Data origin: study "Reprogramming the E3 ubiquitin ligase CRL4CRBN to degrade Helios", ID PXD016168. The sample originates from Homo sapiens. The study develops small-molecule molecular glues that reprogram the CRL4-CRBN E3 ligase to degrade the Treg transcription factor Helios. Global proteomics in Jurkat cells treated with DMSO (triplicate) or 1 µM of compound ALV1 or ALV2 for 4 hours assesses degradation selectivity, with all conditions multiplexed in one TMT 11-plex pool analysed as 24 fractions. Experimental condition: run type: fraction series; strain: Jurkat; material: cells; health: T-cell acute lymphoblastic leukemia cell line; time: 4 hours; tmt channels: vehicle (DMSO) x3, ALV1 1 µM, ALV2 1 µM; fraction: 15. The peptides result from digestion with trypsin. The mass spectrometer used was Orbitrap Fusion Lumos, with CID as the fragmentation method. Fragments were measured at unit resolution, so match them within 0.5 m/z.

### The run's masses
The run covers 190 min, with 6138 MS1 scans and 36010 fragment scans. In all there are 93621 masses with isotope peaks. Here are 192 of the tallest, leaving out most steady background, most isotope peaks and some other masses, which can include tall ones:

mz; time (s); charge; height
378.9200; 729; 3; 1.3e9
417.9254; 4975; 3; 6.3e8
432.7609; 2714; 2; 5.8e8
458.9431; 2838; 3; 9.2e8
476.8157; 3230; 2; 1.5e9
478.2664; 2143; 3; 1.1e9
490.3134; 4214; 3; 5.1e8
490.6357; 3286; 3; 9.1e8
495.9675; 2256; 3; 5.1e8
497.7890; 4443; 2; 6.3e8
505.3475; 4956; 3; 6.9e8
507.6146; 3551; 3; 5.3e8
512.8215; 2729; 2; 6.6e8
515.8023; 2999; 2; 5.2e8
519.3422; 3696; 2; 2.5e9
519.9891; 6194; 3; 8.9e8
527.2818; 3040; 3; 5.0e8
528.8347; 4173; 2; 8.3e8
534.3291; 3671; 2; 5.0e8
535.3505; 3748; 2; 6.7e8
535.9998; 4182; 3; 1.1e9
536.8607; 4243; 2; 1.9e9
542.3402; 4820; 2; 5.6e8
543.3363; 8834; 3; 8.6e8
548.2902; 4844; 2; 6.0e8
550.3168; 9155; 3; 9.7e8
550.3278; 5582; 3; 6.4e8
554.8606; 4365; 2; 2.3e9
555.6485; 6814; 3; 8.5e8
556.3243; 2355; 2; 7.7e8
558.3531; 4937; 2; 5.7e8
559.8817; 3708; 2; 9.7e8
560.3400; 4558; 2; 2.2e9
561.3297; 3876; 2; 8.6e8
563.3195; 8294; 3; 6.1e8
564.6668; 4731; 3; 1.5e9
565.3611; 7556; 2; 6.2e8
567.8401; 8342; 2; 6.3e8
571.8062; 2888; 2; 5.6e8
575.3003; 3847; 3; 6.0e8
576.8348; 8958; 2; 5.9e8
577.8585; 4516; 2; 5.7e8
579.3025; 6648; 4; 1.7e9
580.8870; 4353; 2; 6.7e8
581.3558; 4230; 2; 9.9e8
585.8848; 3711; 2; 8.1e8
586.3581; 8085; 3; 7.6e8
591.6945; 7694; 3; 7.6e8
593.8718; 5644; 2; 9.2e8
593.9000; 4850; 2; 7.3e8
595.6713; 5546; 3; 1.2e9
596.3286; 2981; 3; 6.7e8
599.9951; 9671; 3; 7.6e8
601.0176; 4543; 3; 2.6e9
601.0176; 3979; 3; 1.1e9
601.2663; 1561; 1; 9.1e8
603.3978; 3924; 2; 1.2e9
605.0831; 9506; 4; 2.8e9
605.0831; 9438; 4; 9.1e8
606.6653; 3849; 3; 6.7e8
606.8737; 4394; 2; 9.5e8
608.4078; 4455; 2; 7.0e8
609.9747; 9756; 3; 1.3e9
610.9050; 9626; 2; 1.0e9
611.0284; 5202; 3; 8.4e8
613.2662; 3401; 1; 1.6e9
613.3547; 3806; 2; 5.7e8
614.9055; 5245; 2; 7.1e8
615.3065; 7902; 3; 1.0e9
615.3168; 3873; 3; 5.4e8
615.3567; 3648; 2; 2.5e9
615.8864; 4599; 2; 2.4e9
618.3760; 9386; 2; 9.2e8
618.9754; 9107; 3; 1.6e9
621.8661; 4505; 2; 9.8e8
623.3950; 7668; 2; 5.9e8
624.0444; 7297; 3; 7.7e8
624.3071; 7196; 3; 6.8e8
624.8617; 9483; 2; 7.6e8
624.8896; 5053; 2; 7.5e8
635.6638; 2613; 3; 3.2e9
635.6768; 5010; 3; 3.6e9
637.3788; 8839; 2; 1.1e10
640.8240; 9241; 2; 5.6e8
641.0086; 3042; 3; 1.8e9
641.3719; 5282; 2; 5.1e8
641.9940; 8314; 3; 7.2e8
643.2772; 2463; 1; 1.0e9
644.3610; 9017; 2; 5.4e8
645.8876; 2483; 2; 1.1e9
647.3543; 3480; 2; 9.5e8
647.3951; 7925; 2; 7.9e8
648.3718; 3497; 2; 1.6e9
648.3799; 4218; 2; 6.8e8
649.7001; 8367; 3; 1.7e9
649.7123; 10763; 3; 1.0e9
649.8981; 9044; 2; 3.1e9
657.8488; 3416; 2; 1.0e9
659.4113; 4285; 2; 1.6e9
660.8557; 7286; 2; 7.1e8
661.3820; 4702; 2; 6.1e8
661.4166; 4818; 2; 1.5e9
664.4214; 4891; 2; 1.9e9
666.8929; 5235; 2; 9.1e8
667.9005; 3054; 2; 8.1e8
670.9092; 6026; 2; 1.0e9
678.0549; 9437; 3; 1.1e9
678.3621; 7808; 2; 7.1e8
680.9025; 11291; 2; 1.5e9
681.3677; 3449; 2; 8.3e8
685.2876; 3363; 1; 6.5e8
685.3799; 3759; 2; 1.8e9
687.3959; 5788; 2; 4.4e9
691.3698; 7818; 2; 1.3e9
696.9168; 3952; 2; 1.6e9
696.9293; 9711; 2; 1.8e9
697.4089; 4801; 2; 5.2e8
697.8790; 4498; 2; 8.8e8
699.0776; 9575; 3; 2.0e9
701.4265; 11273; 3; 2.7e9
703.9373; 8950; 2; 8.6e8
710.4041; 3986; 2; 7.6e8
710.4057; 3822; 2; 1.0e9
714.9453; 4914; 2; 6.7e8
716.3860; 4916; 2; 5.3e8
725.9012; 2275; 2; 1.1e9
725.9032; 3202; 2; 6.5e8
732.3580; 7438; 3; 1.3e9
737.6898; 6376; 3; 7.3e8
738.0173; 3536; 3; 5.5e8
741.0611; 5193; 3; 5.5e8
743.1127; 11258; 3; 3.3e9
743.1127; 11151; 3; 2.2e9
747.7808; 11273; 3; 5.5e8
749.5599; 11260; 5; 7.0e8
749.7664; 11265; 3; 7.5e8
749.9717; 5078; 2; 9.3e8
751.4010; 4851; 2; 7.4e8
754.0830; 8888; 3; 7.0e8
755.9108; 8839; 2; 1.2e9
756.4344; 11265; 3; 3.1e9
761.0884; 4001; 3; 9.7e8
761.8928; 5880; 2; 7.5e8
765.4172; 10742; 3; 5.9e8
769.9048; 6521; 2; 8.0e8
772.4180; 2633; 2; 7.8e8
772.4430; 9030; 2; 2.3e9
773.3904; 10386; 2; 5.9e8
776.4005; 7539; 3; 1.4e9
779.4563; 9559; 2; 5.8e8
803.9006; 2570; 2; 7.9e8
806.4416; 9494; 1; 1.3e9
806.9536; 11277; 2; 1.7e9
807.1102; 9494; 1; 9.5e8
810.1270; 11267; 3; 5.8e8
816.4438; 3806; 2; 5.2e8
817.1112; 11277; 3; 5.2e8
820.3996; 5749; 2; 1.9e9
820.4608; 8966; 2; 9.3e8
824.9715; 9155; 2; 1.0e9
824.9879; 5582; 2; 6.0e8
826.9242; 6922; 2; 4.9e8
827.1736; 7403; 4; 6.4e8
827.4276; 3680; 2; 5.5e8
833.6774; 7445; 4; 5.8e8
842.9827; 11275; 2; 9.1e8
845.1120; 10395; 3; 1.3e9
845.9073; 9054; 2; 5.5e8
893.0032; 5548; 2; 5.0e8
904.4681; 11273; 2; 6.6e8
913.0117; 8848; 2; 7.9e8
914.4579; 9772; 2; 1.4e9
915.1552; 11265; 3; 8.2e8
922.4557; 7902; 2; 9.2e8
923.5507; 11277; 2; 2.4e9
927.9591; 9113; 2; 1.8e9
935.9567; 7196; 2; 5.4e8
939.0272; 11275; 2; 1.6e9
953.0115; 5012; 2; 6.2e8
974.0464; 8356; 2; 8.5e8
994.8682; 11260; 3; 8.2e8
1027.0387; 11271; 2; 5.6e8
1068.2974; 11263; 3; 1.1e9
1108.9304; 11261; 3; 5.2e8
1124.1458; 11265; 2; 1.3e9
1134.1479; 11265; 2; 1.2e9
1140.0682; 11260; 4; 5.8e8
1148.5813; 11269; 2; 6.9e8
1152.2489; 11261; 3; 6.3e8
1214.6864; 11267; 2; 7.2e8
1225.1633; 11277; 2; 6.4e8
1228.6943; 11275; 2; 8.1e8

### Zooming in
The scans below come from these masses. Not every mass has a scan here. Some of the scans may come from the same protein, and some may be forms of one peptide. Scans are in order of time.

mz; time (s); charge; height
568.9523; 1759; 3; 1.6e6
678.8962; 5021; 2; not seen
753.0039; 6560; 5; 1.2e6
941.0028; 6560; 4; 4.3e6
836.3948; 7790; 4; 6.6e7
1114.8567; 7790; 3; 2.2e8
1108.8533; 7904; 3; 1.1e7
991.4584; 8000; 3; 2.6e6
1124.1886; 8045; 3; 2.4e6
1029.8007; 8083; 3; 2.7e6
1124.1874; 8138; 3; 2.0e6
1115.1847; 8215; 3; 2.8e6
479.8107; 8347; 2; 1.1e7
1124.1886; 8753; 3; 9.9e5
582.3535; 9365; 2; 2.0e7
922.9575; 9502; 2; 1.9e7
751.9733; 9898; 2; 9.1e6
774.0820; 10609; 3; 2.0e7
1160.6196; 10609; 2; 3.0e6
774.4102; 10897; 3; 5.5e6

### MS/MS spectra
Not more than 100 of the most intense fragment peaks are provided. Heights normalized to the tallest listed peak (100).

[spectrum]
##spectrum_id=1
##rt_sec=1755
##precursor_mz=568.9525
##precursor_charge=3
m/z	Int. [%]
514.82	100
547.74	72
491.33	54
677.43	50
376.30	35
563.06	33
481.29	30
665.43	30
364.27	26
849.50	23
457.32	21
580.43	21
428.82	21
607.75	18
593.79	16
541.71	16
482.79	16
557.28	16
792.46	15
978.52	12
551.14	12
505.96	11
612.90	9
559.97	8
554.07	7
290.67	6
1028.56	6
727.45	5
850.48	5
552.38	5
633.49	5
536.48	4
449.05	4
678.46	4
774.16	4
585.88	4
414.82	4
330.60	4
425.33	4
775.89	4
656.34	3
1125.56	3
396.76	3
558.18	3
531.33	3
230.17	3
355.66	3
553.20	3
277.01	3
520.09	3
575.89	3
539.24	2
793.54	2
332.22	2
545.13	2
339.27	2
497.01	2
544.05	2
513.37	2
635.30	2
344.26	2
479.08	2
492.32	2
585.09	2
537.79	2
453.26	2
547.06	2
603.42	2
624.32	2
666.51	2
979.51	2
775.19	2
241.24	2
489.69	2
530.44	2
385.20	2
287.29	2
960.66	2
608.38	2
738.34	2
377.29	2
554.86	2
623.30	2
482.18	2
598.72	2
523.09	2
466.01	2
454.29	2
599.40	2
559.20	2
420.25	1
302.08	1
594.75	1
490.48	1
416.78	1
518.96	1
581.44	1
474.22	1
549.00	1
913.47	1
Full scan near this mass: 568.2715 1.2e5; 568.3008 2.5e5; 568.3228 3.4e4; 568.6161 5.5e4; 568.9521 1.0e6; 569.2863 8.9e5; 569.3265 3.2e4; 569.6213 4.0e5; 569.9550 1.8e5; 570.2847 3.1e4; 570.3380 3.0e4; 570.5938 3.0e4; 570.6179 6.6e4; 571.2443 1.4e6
Proposed sequence: [+229.1629]-NHVM[+15.9949]EGDWDK[+229.1629] - 99%
Ion assignments:
b3^2 290.67
y3^2 339.27
b1 344.26
b4^2 364.27
y1 376.30
y1 isotope 377.29
y4^2 396.76
y5^2 425.33
b5^2 428.82
a2 453.26
b6^2 457.32
b2 481.29
b2 isotope 482.18
y2 491.33
y2 isotope 492.32
b7-H2O^2 505.96
b7^2 514.82
b3 580.43
b3 isotope 581.44
b8^2 607.75
y8^2 612.90
b9^2 665.43
y3 677.43
y3 isotope 678.46
b4 727.45
y4 792.46
y4 isotope 793.54
y5 849.50
y5 isotope 850.48
b6 913.47
y6 978.52
y6 isotope 979.51
b7 1028.56
y7 1125.56

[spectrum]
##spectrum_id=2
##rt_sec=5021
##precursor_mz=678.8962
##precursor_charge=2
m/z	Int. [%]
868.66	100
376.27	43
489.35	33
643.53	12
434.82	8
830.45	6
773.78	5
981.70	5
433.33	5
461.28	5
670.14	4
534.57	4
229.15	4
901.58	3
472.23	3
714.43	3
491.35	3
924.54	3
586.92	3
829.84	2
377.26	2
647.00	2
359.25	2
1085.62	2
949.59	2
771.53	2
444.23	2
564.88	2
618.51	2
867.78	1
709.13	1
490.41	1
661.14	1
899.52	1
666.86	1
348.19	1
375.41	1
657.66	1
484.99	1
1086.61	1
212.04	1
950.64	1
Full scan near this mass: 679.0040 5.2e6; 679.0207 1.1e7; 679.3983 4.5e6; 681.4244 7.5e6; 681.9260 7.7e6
Proposed sequence: NNFIPQPIGK[+229.1629] - 99%
Ion assignments:
b2 229.15
b3 or y1 376.27
y2 433.33
y6^2 434.82
a4 461.28
b4-NH3 472.23
b4 489.35
b4 isotope 490.41
y7^2 491.35
y4 643.53
p-H2O^2 670.14
b6 714.43
y6 868.66
b8 924.54

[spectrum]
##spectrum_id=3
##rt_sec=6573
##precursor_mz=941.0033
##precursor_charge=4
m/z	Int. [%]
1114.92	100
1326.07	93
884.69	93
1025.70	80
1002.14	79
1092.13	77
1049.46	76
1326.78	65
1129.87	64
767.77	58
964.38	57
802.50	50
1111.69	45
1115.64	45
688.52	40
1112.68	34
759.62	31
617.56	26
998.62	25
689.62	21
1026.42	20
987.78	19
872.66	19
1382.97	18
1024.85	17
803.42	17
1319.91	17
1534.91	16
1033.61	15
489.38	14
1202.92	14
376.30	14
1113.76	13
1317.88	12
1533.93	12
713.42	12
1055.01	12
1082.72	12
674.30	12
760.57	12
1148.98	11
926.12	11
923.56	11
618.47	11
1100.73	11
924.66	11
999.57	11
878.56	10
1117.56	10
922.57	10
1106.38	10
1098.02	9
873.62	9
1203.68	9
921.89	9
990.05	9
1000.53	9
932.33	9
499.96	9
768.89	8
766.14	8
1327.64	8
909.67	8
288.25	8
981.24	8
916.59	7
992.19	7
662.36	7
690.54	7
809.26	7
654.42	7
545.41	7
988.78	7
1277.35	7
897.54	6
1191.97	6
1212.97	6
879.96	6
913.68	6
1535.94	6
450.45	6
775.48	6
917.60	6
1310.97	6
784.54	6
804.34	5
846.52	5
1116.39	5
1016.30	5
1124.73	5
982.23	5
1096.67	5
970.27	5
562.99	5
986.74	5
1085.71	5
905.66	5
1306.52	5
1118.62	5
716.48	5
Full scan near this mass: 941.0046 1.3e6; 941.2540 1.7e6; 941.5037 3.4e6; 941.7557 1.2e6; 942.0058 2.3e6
Proposed sequence: [+229.1629]-EGEEQPVLPEETESSK[+229.1629]PGPSAHDLAAQLK[+229.1629] - 99%
Ion assignments:
y1 376.30
y2 489.38
b3 545.41
y8^2 562.99
y3 617.56
y3 isotope 618.47
b4 674.30
y4 688.52
y4 isotope 689.62
y5 759.62
y5 isotope 760.57
y18^3 766.14
y13^2 767.77
b5 802.50
b5 isotope 803.42
y6 872.66
y6 isotope 873.62
y7 987.78
y7 isotope 988.78
y15^2 990.05
b7 998.62
b7 isotope 999.57
y17^2 1098.02
b8 1111.69
b8 isotope 1112.68
b16^2 1114.92
y8 1124.73
b18^2 1191.97
y19^2 1212.97
y20^2 1277.35
y21^2 1326.07
y13 1533.93

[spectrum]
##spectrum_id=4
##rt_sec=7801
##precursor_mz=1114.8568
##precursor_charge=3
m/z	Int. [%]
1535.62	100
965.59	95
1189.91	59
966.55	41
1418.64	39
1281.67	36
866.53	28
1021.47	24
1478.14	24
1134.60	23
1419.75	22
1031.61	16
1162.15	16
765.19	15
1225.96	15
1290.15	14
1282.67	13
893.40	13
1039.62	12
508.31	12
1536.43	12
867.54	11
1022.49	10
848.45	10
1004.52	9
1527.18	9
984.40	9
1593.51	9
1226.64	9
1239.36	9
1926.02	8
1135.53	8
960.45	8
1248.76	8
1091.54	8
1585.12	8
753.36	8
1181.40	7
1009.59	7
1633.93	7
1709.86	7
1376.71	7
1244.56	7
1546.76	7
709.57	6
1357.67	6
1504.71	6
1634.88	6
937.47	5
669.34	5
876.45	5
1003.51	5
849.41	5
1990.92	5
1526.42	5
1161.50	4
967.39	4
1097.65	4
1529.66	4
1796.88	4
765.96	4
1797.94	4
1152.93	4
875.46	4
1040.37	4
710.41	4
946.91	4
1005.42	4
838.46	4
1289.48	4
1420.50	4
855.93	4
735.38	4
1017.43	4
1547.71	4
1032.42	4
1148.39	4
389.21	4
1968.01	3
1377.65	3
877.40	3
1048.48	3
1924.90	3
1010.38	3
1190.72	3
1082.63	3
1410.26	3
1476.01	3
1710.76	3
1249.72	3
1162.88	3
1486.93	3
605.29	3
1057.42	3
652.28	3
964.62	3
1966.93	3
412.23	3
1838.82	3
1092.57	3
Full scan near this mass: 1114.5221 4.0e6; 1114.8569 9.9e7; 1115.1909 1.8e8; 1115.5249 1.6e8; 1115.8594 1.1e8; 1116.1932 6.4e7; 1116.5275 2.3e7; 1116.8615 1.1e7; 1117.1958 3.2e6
Proposed sequence: [+229.1629]-YDGSTIVPGEQGAEYQHFIQQC[+57.0215]TDDVR - 99%
Ion assignments:
y3 389.21
b2 508.31
y5 605.29
b4 652.28
b5-H2O 735.38
b5 753.36
a6 838.46
b6-H2O 848.45
b6-H2O isotope 849.41
b6 866.53
b6 isotope 867.54
y7-H2O 875.46
y7-NH3 876.45
y7-NH3 isotope 877.40
y7 893.40
b7 965.59
b7 isotope 966.55
y26^3 or y16^2 984.40
y8-H2O 1003.51
y8-NH3 1004.52
y8-NH3 isotope 1005.42
y8 1021.47
y8 isotope 1022.49
b17^2 1031.61
y9 1134.60
y9 isotope 1135.53
y20^2 1189.91
b20^2 1225.96
y21^2 1239.36
b10 1248.76
b10 isotope 1249.72
y10 1281.67
y10 isotope 1282.67
b11 1376.71
b11 isotope 1377.65
y11 1418.64
y11 isotope 1419.75
b24^2 1478.14
b13 1504.71
b25^2 1535.62
y12 1546.76
y12 isotope 1547.71
b14 1633.93
b14 isotope 1634.88
y13 1709.86
y13 isotope 1710.76
b15 1796.88
b15 isotope 1797.94
y14 1838.82
b16 1924.90
y16 1966.93
y16 isotope 1968.01

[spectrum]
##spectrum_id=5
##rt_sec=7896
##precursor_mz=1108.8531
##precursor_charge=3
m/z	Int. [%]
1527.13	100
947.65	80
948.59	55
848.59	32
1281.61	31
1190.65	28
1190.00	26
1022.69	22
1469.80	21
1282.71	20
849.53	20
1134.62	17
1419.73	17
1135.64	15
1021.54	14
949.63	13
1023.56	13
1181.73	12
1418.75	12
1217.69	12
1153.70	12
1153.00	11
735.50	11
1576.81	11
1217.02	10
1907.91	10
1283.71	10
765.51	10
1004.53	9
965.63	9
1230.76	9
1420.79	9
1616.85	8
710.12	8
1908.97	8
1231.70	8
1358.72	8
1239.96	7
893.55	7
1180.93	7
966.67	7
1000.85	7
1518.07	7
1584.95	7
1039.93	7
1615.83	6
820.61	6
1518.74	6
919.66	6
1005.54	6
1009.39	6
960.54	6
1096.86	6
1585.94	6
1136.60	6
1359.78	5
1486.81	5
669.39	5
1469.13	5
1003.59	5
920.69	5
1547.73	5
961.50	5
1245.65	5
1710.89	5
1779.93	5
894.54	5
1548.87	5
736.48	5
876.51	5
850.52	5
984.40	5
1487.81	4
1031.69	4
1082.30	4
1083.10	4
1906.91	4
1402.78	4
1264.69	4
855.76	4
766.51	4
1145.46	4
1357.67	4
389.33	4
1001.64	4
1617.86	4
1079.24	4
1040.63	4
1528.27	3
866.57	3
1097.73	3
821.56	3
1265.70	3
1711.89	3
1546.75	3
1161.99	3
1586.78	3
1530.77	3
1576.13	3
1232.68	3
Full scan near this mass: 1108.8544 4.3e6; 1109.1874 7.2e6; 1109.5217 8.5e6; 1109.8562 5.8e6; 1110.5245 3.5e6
Proposed sequence: [+229.1629]-YD[-18.0106]GSTIVPGEQGAEYQHFIQQC[+57.0215]TDDVR - 40%; else [+229.1629]-YDGST[-18.0106]IVPGEQGAEYQHFIQQC[+57.0215]TDDVR - 20%; else [+229.1629]-YDGS[-18.0106]TIVPGEQGAEYQHFIQQC[+57.0215]TDDVR - 20%; else [+229.1629]-YDGSTIVPGE[-18.0106]QGAEYQHFIQQC[+57.0215]TDDVR - 5%
Localization is not certain.
Ion assignments for the first candidate:
y3 389.33
y11^2 710.12
b5 735.50
b5 isotope 736.48
y6 765.51
y6 isotope 766.51
b6 848.59
b6 isotope 849.53
y13^2 855.76
y7-NH3 876.51
y7 893.55
y7 isotope 894.54
b7 947.65
b7 isotope 948.59
y8-H2O 1003.59
y8-NH3 1004.53
y8-NH3 isotope 1005.54
y8 1021.54
b17^2 1022.69
y9 1134.62
y9 isotope 1135.64
b19^2 1153.00
y20^2 1190.00
b20^2 1217.02
b10 1230.76
b10 isotope 1231.70
y10-NH3 1264.69
y10-NH3 isotope 1265.70
y10 1281.61
y10 isotope 1282.71
b11 1358.72
b11 isotope 1359.78
y11 1418.75
b13-NH3 1469.80
b13 1486.81
b13 isotope 1487.81
y12 1546.75
b14 1615.83
b16 1906.91

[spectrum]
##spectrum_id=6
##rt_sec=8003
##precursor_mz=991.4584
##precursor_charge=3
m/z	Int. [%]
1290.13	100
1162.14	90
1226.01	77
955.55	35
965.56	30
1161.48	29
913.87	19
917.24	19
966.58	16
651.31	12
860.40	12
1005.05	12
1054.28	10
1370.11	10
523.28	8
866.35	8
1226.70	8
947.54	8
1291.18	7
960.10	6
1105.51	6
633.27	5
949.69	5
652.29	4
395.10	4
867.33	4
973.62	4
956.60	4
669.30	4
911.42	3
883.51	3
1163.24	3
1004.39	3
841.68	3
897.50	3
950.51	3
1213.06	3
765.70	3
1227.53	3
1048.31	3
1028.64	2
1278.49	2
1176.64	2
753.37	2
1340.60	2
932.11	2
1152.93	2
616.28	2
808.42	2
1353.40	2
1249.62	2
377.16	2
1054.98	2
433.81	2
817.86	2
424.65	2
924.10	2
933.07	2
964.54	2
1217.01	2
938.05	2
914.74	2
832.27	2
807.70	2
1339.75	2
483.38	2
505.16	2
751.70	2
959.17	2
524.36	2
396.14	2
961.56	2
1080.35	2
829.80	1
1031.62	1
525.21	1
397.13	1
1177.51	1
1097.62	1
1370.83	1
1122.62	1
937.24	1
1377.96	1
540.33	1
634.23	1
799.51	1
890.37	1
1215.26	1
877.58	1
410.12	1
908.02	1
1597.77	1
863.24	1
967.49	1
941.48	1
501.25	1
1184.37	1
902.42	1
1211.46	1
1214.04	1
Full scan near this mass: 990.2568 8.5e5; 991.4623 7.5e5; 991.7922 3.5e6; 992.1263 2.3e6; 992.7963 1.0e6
Against scan 4, this peptide measures about 370.20 Da lighter. The peaks in common include scan 4's b5, b6, b7 and b20^2. Moved by the same mass: scan 4's y7 to 523.28 (y4 here), y8 to 651.31 (y5 here), y10 to 911.42 (y7 here), y11 to 1048.31 (y8 here), y12 to 1176.64 (y9 here).
Proposed sequence: [+229.1629]-YDGSTIVPGEQGAEYQHFIQQC[+57.0215]TD - 99%
Ion assignments:
y3 395.10
y3 isotope 396.14
y4 523.28
y4 isotope 524.36
y5-H2O 633.27
y5-H2O isotope 634.23
y5 651.31
b5 753.37
b6 866.35
b6 isotope 867.33
y7 911.42
y16^2 955.55
b7 965.56
b7 isotope 966.58
y17^2 1004.39
y8 1048.31
y18^2 1054.28
b18^2 1105.51
b19^2 or y20^2 1161.48
y9 1176.64
y9 isotope 1177.51
b20^2 1226.01
b22^2 1370.11

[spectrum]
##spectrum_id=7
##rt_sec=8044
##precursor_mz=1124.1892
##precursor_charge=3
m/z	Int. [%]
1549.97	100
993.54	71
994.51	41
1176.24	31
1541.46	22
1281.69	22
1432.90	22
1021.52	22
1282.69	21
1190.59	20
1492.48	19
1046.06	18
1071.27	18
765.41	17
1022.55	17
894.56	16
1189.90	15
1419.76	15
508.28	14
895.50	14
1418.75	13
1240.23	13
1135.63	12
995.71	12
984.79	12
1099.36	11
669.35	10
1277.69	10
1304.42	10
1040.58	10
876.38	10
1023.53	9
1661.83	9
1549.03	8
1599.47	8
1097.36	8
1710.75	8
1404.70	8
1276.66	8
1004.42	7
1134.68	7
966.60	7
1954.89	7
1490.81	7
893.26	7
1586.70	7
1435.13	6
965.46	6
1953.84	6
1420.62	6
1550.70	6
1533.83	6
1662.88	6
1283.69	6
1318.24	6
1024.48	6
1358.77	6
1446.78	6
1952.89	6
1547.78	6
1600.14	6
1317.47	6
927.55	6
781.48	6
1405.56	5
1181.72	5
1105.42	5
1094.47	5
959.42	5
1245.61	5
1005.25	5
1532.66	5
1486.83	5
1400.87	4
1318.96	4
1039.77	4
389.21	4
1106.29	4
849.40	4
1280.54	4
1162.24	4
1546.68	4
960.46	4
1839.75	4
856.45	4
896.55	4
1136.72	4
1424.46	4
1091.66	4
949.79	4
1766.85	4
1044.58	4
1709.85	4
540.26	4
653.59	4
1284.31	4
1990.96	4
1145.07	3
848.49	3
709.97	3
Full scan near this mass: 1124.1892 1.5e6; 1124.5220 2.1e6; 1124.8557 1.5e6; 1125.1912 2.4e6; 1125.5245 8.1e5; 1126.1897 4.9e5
Against scan 4, this peptide measures about 28.00 Da heavier. Recurring here: that scan's y3, y8, y9, y10, y11, y12, y13 and y20^2. Shifted by that mass: that scan's b5 to 781.48, b6 to 894.56, b7 to 993.54, b10 to 1276.66, b11 to 1404.70.
Proposed sequence: [+229.1629]-YDGS[+27.9949]TIVPGEQGAEYQHFIQQC[+57.0215]TDDVR - 55%; else [+229.1629]-YDGST[+27.9949]IVPGEQGAEYQHFIQQC[+57.0215]TDDVR - 35%
Localization is not certain.
Ion assignments for the first candidate:
y3 389.21
b2 508.28
y11^2 709.97
y6 765.41
b5 781.48
y7-NH3 or b6-H2O 876.38
b6 894.56
b7 993.54
b7 isotope 994.51
y8 1021.52
y8 isotope 1022.55
y9 1134.68
y20^2 1189.90
b10 1276.66
y10 1281.69
y10 isotope 1282.69
b11 1404.70
b11 isotope 1405.56
y11 1418.75
y12 1546.68
b25^2 1549.03
b14 1661.83
b14 isotope 1662.88
y13 1709.85
b16 1952.89
b16 isotope 1953.84

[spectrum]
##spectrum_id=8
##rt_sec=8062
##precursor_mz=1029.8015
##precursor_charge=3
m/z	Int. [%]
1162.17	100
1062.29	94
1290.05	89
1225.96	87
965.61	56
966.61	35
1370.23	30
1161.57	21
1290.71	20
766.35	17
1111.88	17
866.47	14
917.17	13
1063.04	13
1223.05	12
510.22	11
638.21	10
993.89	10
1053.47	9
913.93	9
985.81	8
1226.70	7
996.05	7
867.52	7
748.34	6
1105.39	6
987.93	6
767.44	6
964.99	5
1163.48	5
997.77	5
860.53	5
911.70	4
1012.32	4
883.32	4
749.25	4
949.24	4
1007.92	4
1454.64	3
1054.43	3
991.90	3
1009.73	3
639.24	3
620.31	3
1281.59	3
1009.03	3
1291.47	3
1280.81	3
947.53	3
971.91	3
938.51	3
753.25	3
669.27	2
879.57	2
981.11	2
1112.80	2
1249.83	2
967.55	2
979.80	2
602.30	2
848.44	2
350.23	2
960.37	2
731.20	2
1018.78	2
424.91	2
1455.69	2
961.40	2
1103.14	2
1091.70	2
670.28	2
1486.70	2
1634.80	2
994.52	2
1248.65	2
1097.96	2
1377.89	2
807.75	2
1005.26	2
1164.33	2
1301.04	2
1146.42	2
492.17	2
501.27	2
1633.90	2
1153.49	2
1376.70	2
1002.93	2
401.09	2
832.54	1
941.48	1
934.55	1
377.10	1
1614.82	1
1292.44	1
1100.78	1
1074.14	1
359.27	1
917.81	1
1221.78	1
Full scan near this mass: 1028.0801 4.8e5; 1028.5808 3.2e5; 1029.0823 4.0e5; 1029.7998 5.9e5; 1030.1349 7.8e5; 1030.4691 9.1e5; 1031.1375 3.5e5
Relative to scan 6, this peptide measures about 115.03 Da heavier. Shared peaks include that scan's b6, b7 and b20^2. Moved by the same mass, divided by the ion's charge: that scan's y3 to 510.22 (y4 here), y4 to 638.21 (y5 here), y5 to 766.35 (y6 here), y8 to 1163.48 (y9 here), y17^2 to 1062.29 (y18^2 here).
Proposed sequence: [+229.1629]-YDGSTIVPGEQGAEYQHFIQQC[+57.0215]TDD - 99%
Ion assignments:
y3 350.23
y4 510.22
y5-H2O 620.31
y5 638.21
y5 isotope 639.24
y6-H2O 748.34
y6 766.35
y6 isotope 767.44
b6 866.47
b6 isotope 867.52
b7-H2O 947.53
b7 965.61
b7 isotope 966.61
y18^2 1062.29
y19^2 1111.88
b19^2 1161.57
y9 1163.48
y9 isotope 1164.33
b20^2 1225.96
b21^2 1290.05
y23^2 1290.71
y11 1454.64
y11 isotope 1455.69

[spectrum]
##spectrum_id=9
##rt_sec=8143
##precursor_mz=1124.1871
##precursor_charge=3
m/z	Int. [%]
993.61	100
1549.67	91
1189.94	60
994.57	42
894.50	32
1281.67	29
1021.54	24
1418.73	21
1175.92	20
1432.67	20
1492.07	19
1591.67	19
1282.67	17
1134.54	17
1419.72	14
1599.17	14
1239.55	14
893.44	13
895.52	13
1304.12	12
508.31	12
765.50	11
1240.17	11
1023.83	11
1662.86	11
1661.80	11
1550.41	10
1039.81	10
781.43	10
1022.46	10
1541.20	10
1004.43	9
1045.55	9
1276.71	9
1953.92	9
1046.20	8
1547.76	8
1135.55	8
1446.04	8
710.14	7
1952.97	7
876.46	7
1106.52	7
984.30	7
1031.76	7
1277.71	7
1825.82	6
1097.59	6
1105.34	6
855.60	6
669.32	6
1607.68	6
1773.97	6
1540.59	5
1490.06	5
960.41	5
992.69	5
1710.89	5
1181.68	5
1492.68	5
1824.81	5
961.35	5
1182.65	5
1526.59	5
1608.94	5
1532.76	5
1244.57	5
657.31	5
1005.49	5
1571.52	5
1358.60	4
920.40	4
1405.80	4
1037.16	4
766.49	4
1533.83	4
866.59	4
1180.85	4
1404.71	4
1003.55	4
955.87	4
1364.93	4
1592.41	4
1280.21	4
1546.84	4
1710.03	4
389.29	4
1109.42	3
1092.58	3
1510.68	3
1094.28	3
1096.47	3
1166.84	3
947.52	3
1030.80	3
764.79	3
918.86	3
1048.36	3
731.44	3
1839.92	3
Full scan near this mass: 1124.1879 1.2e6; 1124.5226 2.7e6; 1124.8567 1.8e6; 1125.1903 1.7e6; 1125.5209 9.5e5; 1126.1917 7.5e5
Compared with scan 4, the neutral mass is about 27.99 Da heavier. Shared peaks include that scan's y3, y7, y8, y9, y10, y11, y12 and y20^2. Shifted by that mass: that scan's b5 to 781.43, b6 to 894.50, b7 to 993.61, b10 to 1276.71, b11 to 1404.71.
Proposed sequence: [+229.1629]-YDGS[+27.9949]TIVPGEQGAEYQHFIQQC[+57.0215]TDDVR - 55%; else [+229.1629]-YDGST[+27.9949]IVPGEQGAEYQHFIQQC[+57.0215]TDDVR - 35%
Localization is not certain.
Ion assignments for the first candidate:
y3 389.29
b2 508.31
y6 765.50
y6 isotope 766.49
b5 781.43
y13^2 855.60
y7 893.44
b6 894.50
b6 isotope 895.52
b7 993.61
b7 isotope 994.57
y8-H2O 1003.55
y8-NH3 1004.43
y8-NH3 isotope 1005.49
y8 1021.54
y8 isotope 1022.46
b17^2 1045.55
y9 1134.54
y9 isotope 1135.55
b19^2 1175.92
y20^2 1189.94
b20^2 or y21^2 1239.55
b10 1276.71
b10 isotope 1277.71
y10 1281.67
y10 isotope 1282.67
b21^2 1304.12
b11 1404.71
b11 isotope 1405.80
y11 1418.73
y11 isotope 1419.72
b24^2 1492.07
b13 1532.76
b13 isotope 1533.83
y12 1546.84
b25^2 1549.67
b26^2 1599.17
b14 1661.80
b14 isotope 1662.86
b15 1824.81
b15 isotope 1825.82
b16 1952.97
b16 isotope 1953.92

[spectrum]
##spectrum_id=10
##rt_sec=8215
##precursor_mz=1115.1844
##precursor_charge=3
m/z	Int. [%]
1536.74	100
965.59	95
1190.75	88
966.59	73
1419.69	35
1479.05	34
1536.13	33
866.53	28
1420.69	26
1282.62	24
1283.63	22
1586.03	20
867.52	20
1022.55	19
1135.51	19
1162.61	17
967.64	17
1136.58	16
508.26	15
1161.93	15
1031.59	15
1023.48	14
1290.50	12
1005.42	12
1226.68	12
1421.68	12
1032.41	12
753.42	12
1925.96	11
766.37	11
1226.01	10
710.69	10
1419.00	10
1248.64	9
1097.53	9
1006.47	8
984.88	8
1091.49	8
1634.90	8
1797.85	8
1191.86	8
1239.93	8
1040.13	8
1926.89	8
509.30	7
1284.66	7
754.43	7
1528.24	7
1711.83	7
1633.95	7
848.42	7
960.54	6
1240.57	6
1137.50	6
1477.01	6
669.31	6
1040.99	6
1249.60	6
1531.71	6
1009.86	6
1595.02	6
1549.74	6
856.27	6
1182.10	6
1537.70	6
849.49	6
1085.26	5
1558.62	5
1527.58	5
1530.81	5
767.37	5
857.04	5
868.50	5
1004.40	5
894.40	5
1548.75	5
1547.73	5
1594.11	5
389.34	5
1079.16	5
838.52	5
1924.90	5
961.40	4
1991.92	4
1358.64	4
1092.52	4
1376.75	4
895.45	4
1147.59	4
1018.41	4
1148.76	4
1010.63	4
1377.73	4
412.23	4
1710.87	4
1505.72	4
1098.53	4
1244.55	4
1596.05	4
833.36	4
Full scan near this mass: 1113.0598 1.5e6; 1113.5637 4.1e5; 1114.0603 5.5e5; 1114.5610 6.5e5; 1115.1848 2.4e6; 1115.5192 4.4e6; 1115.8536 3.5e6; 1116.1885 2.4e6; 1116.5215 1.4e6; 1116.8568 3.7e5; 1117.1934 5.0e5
Relative to scan 4, the neutral mass is about 0.98 Da heavier. Recurring here: that scan's b7, b10, b11, b14, b16, b17^2, b20^2 and y3.
Proposed sequence: [+229.1629]-YDGSTIVPGEQGAEYQHFIQQ[+0.9840]C[+57.0215]TDDVR - 80%; else [+229.1629]-YDGSTIVPGEQGAEYQHFIQ[+0.9840]QC[+57.0215]TDDVR - 10%
Localization is not certain.
Ion assignments for the first candidate:
y3 389.34
b2 508.26
y11^2 710.69
b5 753.42
b5 isotope 754.43
a6 838.52
b6-H2O 848.42
b6 866.53
b6 isotope 867.52
y7 894.40
b7 965.59
b7 isotope 966.59
y16^2 or y26^3 984.88
y8-H2O 1004.40
y8-NH3 1005.42
y8-NH3 isotope 1006.47
y8 1022.55
y8 isotope 1023.48
b17^2 1031.59
y9 1135.51
y9 isotope 1136.58
b19^2 1161.93
b20^2 1226.01
b10 1248.64
b10 isotope 1249.60
y10 1282.62
y10 isotope 1283.63
b21^2 1290.50
b11-H2O 1358.64
b11 1376.75
b11 isotope 1377.73
y25^2 1419.00
y11 1419.69
y12-NH3 1530.81
y12-NH3 isotope 1531.71
b25^2 1536.13
y12 1547.73
y12 isotope 1548.75
b14 1633.95
b14 isotope 1634.90
y13 1710.87
b16 1924.90

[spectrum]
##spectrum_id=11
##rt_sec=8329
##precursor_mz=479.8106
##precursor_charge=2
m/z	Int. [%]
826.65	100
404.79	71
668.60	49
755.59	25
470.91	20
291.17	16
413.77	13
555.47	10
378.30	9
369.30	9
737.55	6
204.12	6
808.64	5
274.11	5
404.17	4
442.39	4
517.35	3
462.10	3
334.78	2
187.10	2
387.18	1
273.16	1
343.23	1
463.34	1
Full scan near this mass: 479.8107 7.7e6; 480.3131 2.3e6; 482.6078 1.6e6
Proposed sequence: [+229.1629]-IVLLSAN - 99%
Ion assignments:
y2-NH3 187.10
y2 204.12
y3-H2O 273.16
y3-NH3 274.11
y3 291.17
y4 404.17
b2 442.39
p-H2O^2 470.91
y5 517.35
b3 555.47
b4 668.60
b5-H2O 737.55
b5 755.59
b6-H2O 808.64
b6 826.65

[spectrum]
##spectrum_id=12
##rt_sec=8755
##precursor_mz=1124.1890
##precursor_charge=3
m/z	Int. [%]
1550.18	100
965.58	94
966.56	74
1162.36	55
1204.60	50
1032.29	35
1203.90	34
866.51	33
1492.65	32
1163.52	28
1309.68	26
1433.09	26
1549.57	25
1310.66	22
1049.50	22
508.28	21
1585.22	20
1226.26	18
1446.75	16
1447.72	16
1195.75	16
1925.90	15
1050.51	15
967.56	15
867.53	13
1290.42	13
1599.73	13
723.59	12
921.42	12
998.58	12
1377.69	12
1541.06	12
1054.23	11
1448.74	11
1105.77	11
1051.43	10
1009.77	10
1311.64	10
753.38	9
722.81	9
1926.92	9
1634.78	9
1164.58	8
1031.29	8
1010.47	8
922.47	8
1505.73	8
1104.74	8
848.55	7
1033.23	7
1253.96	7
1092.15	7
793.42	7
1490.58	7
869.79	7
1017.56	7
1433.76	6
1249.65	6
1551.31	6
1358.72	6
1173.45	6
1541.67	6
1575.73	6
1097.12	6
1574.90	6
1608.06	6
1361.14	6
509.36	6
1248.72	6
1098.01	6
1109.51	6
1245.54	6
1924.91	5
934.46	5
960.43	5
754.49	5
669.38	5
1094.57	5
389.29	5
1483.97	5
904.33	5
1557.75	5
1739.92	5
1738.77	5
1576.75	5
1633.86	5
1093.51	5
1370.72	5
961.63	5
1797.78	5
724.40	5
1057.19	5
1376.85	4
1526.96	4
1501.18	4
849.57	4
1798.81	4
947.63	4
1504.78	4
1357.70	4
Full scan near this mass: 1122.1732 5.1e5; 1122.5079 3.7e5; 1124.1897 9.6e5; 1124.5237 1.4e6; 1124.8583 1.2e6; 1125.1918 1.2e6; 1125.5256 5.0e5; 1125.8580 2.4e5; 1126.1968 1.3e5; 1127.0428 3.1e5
Relative to scan 4, this peptide measures about 28.00 Da heavier. Shared peaks include that scan's b6, b7, b10, b11, b13, b14, b16 and y3. Moved by the same mass, divided by the ion's charge: scan 4's b25^2 to 1549.57, y7 to 921.42, y8 to 1049.50, y10 to 1309.68, y11 to 1446.75.
Proposed sequence: [+229.1629]-YDGSTIVPGEQGAEYQHFIQQC[+57.0215]T[+27.9949]DDVR - 85%
Ion assignments:
y3 389.29
b2 508.28
b2 isotope 509.36
b5 753.38
b5 isotope 754.49
y6 793.42
b6-H2O 848.55
b6-H2O isotope 849.57
b6 866.51
b6 isotope 867.53
y7 921.42
y7 isotope 922.47
b7-H2O 947.63
y15-H2O^2 960.43
b7 965.58
y8 1049.50
y8 isotope 1050.51
y20^2 1203.90
b10 1248.72
y10 1309.68
y10 isotope 1310.66
b11-H2O 1358.72
b11 1376.85
b12 1433.76
y11 1446.75
y11 isotope 1447.72
b13 1504.78
b25^2 1549.57
y12-NH3 1557.75
y12 1574.90
y12 isotope 1575.73
b14 1633.86
b16 1924.91

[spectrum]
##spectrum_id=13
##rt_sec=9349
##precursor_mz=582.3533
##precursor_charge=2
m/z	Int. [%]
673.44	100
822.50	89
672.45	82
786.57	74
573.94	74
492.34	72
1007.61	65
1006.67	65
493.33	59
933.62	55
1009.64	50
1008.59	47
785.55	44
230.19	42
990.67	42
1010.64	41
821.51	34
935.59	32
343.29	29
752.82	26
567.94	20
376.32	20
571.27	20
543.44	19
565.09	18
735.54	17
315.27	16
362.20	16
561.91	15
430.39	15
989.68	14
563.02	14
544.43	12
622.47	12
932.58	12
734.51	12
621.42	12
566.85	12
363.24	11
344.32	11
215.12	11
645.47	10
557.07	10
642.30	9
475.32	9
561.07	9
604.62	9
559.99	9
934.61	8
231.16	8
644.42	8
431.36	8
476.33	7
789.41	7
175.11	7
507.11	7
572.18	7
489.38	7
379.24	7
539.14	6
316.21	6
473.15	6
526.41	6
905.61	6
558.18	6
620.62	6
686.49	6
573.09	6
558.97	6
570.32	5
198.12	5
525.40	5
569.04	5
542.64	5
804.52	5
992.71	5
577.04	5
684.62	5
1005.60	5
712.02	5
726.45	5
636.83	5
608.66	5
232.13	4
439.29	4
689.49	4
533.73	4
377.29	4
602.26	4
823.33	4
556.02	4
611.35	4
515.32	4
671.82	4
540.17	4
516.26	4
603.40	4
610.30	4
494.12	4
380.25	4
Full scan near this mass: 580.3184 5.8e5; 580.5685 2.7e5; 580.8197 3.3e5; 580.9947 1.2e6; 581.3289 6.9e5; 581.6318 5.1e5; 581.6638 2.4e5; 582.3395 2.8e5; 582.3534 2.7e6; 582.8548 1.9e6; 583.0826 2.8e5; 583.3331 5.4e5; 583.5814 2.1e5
Proposed sequence: [+229.1629]-LSLELFGR - 99%
Ion assignments:
y1 175.11
y2-NH3 215.12
y2 232.13
a1 315.27
b1 343.29
y3-NH3 362.20
y3 379.24
b2 430.39
y4-NH3 475.32
y4 492.34
a3 515.32
b3-H2O 525.40
b3 543.44
y5 621.42
a4 644.42
b4 672.45
y6 734.51
b5 785.55
y7-NH3 804.52
y7 821.51
b6 932.58
b7 989.68

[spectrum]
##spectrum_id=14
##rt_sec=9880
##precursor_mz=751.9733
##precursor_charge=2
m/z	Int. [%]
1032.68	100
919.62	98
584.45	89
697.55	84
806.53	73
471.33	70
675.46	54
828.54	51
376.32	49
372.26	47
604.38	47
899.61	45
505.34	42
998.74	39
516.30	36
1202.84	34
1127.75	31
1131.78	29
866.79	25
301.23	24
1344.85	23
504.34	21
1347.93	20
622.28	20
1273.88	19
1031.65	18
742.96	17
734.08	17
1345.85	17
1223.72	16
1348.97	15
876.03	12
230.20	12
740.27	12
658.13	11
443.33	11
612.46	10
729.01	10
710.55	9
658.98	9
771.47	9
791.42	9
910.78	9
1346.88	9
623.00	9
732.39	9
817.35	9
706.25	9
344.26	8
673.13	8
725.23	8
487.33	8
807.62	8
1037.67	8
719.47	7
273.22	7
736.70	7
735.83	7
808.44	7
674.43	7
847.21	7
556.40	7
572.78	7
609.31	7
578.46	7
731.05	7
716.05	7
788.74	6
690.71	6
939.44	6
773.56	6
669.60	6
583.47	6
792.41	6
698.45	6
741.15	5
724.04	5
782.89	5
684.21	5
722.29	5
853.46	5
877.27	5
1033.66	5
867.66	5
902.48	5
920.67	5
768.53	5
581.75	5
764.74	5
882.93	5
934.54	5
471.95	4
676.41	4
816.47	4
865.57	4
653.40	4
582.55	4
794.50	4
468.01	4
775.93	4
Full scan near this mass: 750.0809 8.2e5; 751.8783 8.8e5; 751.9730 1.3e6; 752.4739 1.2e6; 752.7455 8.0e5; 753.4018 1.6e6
Proposed sequence: [+229.1629]-AAVIIMAVEK[+229.1629] - 99%
Ion assignments:
a1 273.22
b1 301.23
a2 344.26
b2 372.26
y1 376.32
a3 443.33
b3 471.33
y2-H2O 487.33
y2 505.34
a4 556.40
b4 584.45
y3 604.38
y4 675.46
y4 isotope 676.41
b5 697.55
b5 isotope 698.45
p-H2O^2 742.96
y5 806.53
y5 isotope 807.62
b6 828.54
b7 899.61
y6-NH3 902.48
y6 919.62
y6 isotope 920.67
b8 998.74
y7 1032.68
y7 isotope 1033.66
b9 1127.75
y8 1131.78
y9 1202.84

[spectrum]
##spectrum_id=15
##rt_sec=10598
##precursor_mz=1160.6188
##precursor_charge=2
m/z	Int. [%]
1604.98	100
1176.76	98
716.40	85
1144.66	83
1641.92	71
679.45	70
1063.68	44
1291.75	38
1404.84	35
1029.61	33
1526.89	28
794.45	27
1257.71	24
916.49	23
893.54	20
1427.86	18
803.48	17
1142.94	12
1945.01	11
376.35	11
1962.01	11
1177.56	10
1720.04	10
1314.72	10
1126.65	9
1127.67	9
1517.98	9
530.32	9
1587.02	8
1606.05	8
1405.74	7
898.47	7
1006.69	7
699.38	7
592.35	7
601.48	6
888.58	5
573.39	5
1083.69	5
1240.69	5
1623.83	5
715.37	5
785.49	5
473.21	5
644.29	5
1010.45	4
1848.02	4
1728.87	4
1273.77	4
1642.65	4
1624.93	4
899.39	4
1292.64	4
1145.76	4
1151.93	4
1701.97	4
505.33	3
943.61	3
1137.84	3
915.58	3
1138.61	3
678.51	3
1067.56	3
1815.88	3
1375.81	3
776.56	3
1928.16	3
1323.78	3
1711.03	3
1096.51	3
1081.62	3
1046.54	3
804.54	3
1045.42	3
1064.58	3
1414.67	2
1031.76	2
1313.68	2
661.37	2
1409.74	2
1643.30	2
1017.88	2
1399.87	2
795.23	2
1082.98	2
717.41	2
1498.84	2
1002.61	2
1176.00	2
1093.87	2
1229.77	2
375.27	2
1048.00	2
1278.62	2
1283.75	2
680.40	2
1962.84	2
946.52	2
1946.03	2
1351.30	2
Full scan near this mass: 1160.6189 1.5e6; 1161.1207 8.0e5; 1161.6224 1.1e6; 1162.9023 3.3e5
Proposed sequence: [+229.1629]-ENGADSILDLGLVDSSEK[+229.1629] - 99%
Ion assignments:
y1 376.35
b2 473.21
y2 505.33
b3 530.32
a4 573.39
y3 592.35
b4 601.48
y4-H2O 661.37
y4 679.45
y4 isotope 680.40
b5-NH3 699.38
b5 716.40
b5 isotope 717.41
b6-H2O 785.49
y5 794.45
b6 803.48
b6 isotope 804.54
a7 888.58
y6 893.54
b7-H2O 898.47
b7-H2O isotope 899.39
b7 916.49
y7 1006.69
b8 1029.61
y8-NH3 1046.54
y8 1063.68
y8 isotope 1064.58
b9-H2O 1126.65
b9 1144.66
b9 isotope 1145.76
y9 1176.76
y9 isotope 1177.56
b10-NH3 1240.69
b10 1257.71
y10-H2O 1273.77
y10 1291.75
y10 isotope 1292.64
b11 1314.72
a12 1399.87
y11 1404.84
y11 isotope 1405.74
b12-H2O 1409.74
b12 1427.86
a13 1498.84
y12 1517.98
b13 1526.89
y13-H2O 1587.02
y13 1604.98
y13 isotope 1606.05
b14-H2O 1623.83
b14 1641.92
y14-H2O 1701.97
b15-H2O 1711.03
y14 1720.04
b15 1728.87
b16 1815.88
y16 1848.02
b17 1945.01
b17 isotope 1946.03
y17 1962.01
y17 isotope 1962.84

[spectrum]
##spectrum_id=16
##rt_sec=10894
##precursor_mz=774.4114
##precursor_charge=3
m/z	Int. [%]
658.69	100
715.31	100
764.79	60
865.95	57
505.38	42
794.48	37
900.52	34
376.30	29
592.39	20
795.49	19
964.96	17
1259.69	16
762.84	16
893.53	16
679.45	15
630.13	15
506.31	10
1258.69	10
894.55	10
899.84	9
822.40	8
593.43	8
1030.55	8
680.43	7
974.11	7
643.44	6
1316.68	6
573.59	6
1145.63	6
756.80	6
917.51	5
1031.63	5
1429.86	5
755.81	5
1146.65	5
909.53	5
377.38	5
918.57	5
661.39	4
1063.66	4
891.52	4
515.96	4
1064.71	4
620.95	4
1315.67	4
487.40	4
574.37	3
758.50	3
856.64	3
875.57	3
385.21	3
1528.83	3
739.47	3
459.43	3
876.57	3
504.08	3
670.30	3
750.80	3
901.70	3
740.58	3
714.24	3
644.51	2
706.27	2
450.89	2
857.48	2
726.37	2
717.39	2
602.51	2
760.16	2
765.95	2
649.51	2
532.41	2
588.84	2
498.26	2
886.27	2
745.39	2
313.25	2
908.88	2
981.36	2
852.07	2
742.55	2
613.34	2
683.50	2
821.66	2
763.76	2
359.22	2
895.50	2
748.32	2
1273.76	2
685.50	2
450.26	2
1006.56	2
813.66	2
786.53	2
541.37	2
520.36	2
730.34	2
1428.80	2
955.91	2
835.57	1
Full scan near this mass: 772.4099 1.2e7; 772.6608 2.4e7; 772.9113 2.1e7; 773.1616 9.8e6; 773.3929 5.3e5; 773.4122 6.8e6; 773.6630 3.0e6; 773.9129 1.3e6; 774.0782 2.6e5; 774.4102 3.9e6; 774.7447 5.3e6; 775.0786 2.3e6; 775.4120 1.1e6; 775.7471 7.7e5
Compared with scan 15, the neutral mass is about 0.99 Da heavier. The peaks in common include that scan's y1, y2, y3, y4, y5, y6, y7 and y8.
Proposed sequence: [+229.1629]-EN[+0.9840]GADSILDLGLVDSSEK[+229.1629] - 95%
Ion assignments:
b1 359.22
y1 376.30
y1 isotope 377.38
y2-H2O 487.40
y2 505.38
y2 isotope 506.31
y8^2 532.41
y9^2 588.84
y3 592.39
y3 isotope 593.43
b10^2 630.13
b11^2 658.69
y4-H2O 661.39
y4 679.45
y4 isotope 680.43
b12^2 715.31
b5 717.39
b13^2 764.79
y5 794.48
y5 isotope 795.49
b14^2 822.40
y6-H2O 875.57
y6 893.53
y6 isotope 894.55
b7 917.51
b17-H2O^2 or b17-NH3^2 964.96
y7 1006.56
b8 1030.55
b8 isotope 1031.63
y8 1063.66
b9 1145.63
b9 isotope 1146.65
b10 1258.69
b11 1315.67
b12 1428.80

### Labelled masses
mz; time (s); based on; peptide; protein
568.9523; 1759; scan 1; [+229.1629]-NHVM[+15.9949]EGDWDK[+229.1629]; WDR26
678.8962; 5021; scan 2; NNFIPQPIGK[+229.1629]; UBR5
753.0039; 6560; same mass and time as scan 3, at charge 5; [+229.1629]-EGEEQPVLPEETESSK[+229.1629]PGPSAHDLAAQLK[+229.1629]; UBR5
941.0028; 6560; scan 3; [+229.1629]-EGEEQPVLPEETESSK[+229.1629]PGPSAHDLAAQLK[+229.1629]; UBR5
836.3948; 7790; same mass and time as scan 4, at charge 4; [+229.1629]-YDGSTIVPGEQGAEYQHFIQQC[+57.0215]TDDVR; COTL1
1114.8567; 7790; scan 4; [+229.1629]-YDGSTIVPGEQGAEYQHFIQQC[+57.0215]TDDVR; COTL1
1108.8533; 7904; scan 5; [+229.1629]-YD[-18.0106]GSTIVPGEQGAEYQHFIQQC[+57.0215]TDDVR (site uncertain); COTL1
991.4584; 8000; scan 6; [+229.1629]-YDGSTIVPGEQGAEYQHFIQQC[+57.0215]TD; COTL1
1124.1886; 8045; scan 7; [+229.1629]-YDGS[+27.9949]TIVPGEQGAEYQHFIQQC[+57.0215]TDDVR (site uncertain); COTL1
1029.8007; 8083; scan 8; [+229.1629]-YDGSTIVPGEQGAEYQHFIQQC[+57.0215]TDD; COTL1
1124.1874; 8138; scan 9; [+229.1629]-YDGS[+27.9949]TIVPGEQGAEYQHFIQQC[+57.0215]TDDVR (site uncertain); COTL1
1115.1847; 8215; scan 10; [+229.1629]-YDGSTIVPGEQGAEYQHFIQQ[+0.9840]C[+57.0215]TDDVR (site uncertain); COTL1
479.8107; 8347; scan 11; [+229.1629]-IVLLSAN; UBR5
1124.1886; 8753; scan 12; [+229.1629]-YDGSTIVPGEQGAEYQHFIQQC[+57.0215]T[+27.9949]DDVR; COTL1
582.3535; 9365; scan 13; [+229.1629]-LSLELFGR; UBR5
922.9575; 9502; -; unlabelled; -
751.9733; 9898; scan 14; [+229.1629]-AAVIIMAVEK[+229.1629]; UBR5
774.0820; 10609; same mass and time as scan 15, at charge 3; [+229.1629]-ENGADSILDLGLVDSSEK[+229.1629]; UBR5
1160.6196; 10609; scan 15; [+229.1629]-ENGADSILDLGLVDSSEK[+229.1629]; UBR5
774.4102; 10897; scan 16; [+229.1629]-EN[+0.9840]GADSILDLGLVDSSEK[+229.1629]; UBR5

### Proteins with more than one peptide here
- Scans 2, 3, 11, 13, 14, 15 and 16: 6 peptides of E3 ubiquitin-protein ligase UBR5 (UBR5, O95071). These scans cover residues 424-430, 864-873, 1450-1459, 2121-2149, 2191-2198 and 2455-2472 of its 2799 residues.
- Scans 4, 5, 6, 7, 8, 9, 10 and 12: 3 peptides of Coactosin-like protein (COTL1, Q14019). These scans cover residues 31-57 of its 142 residues.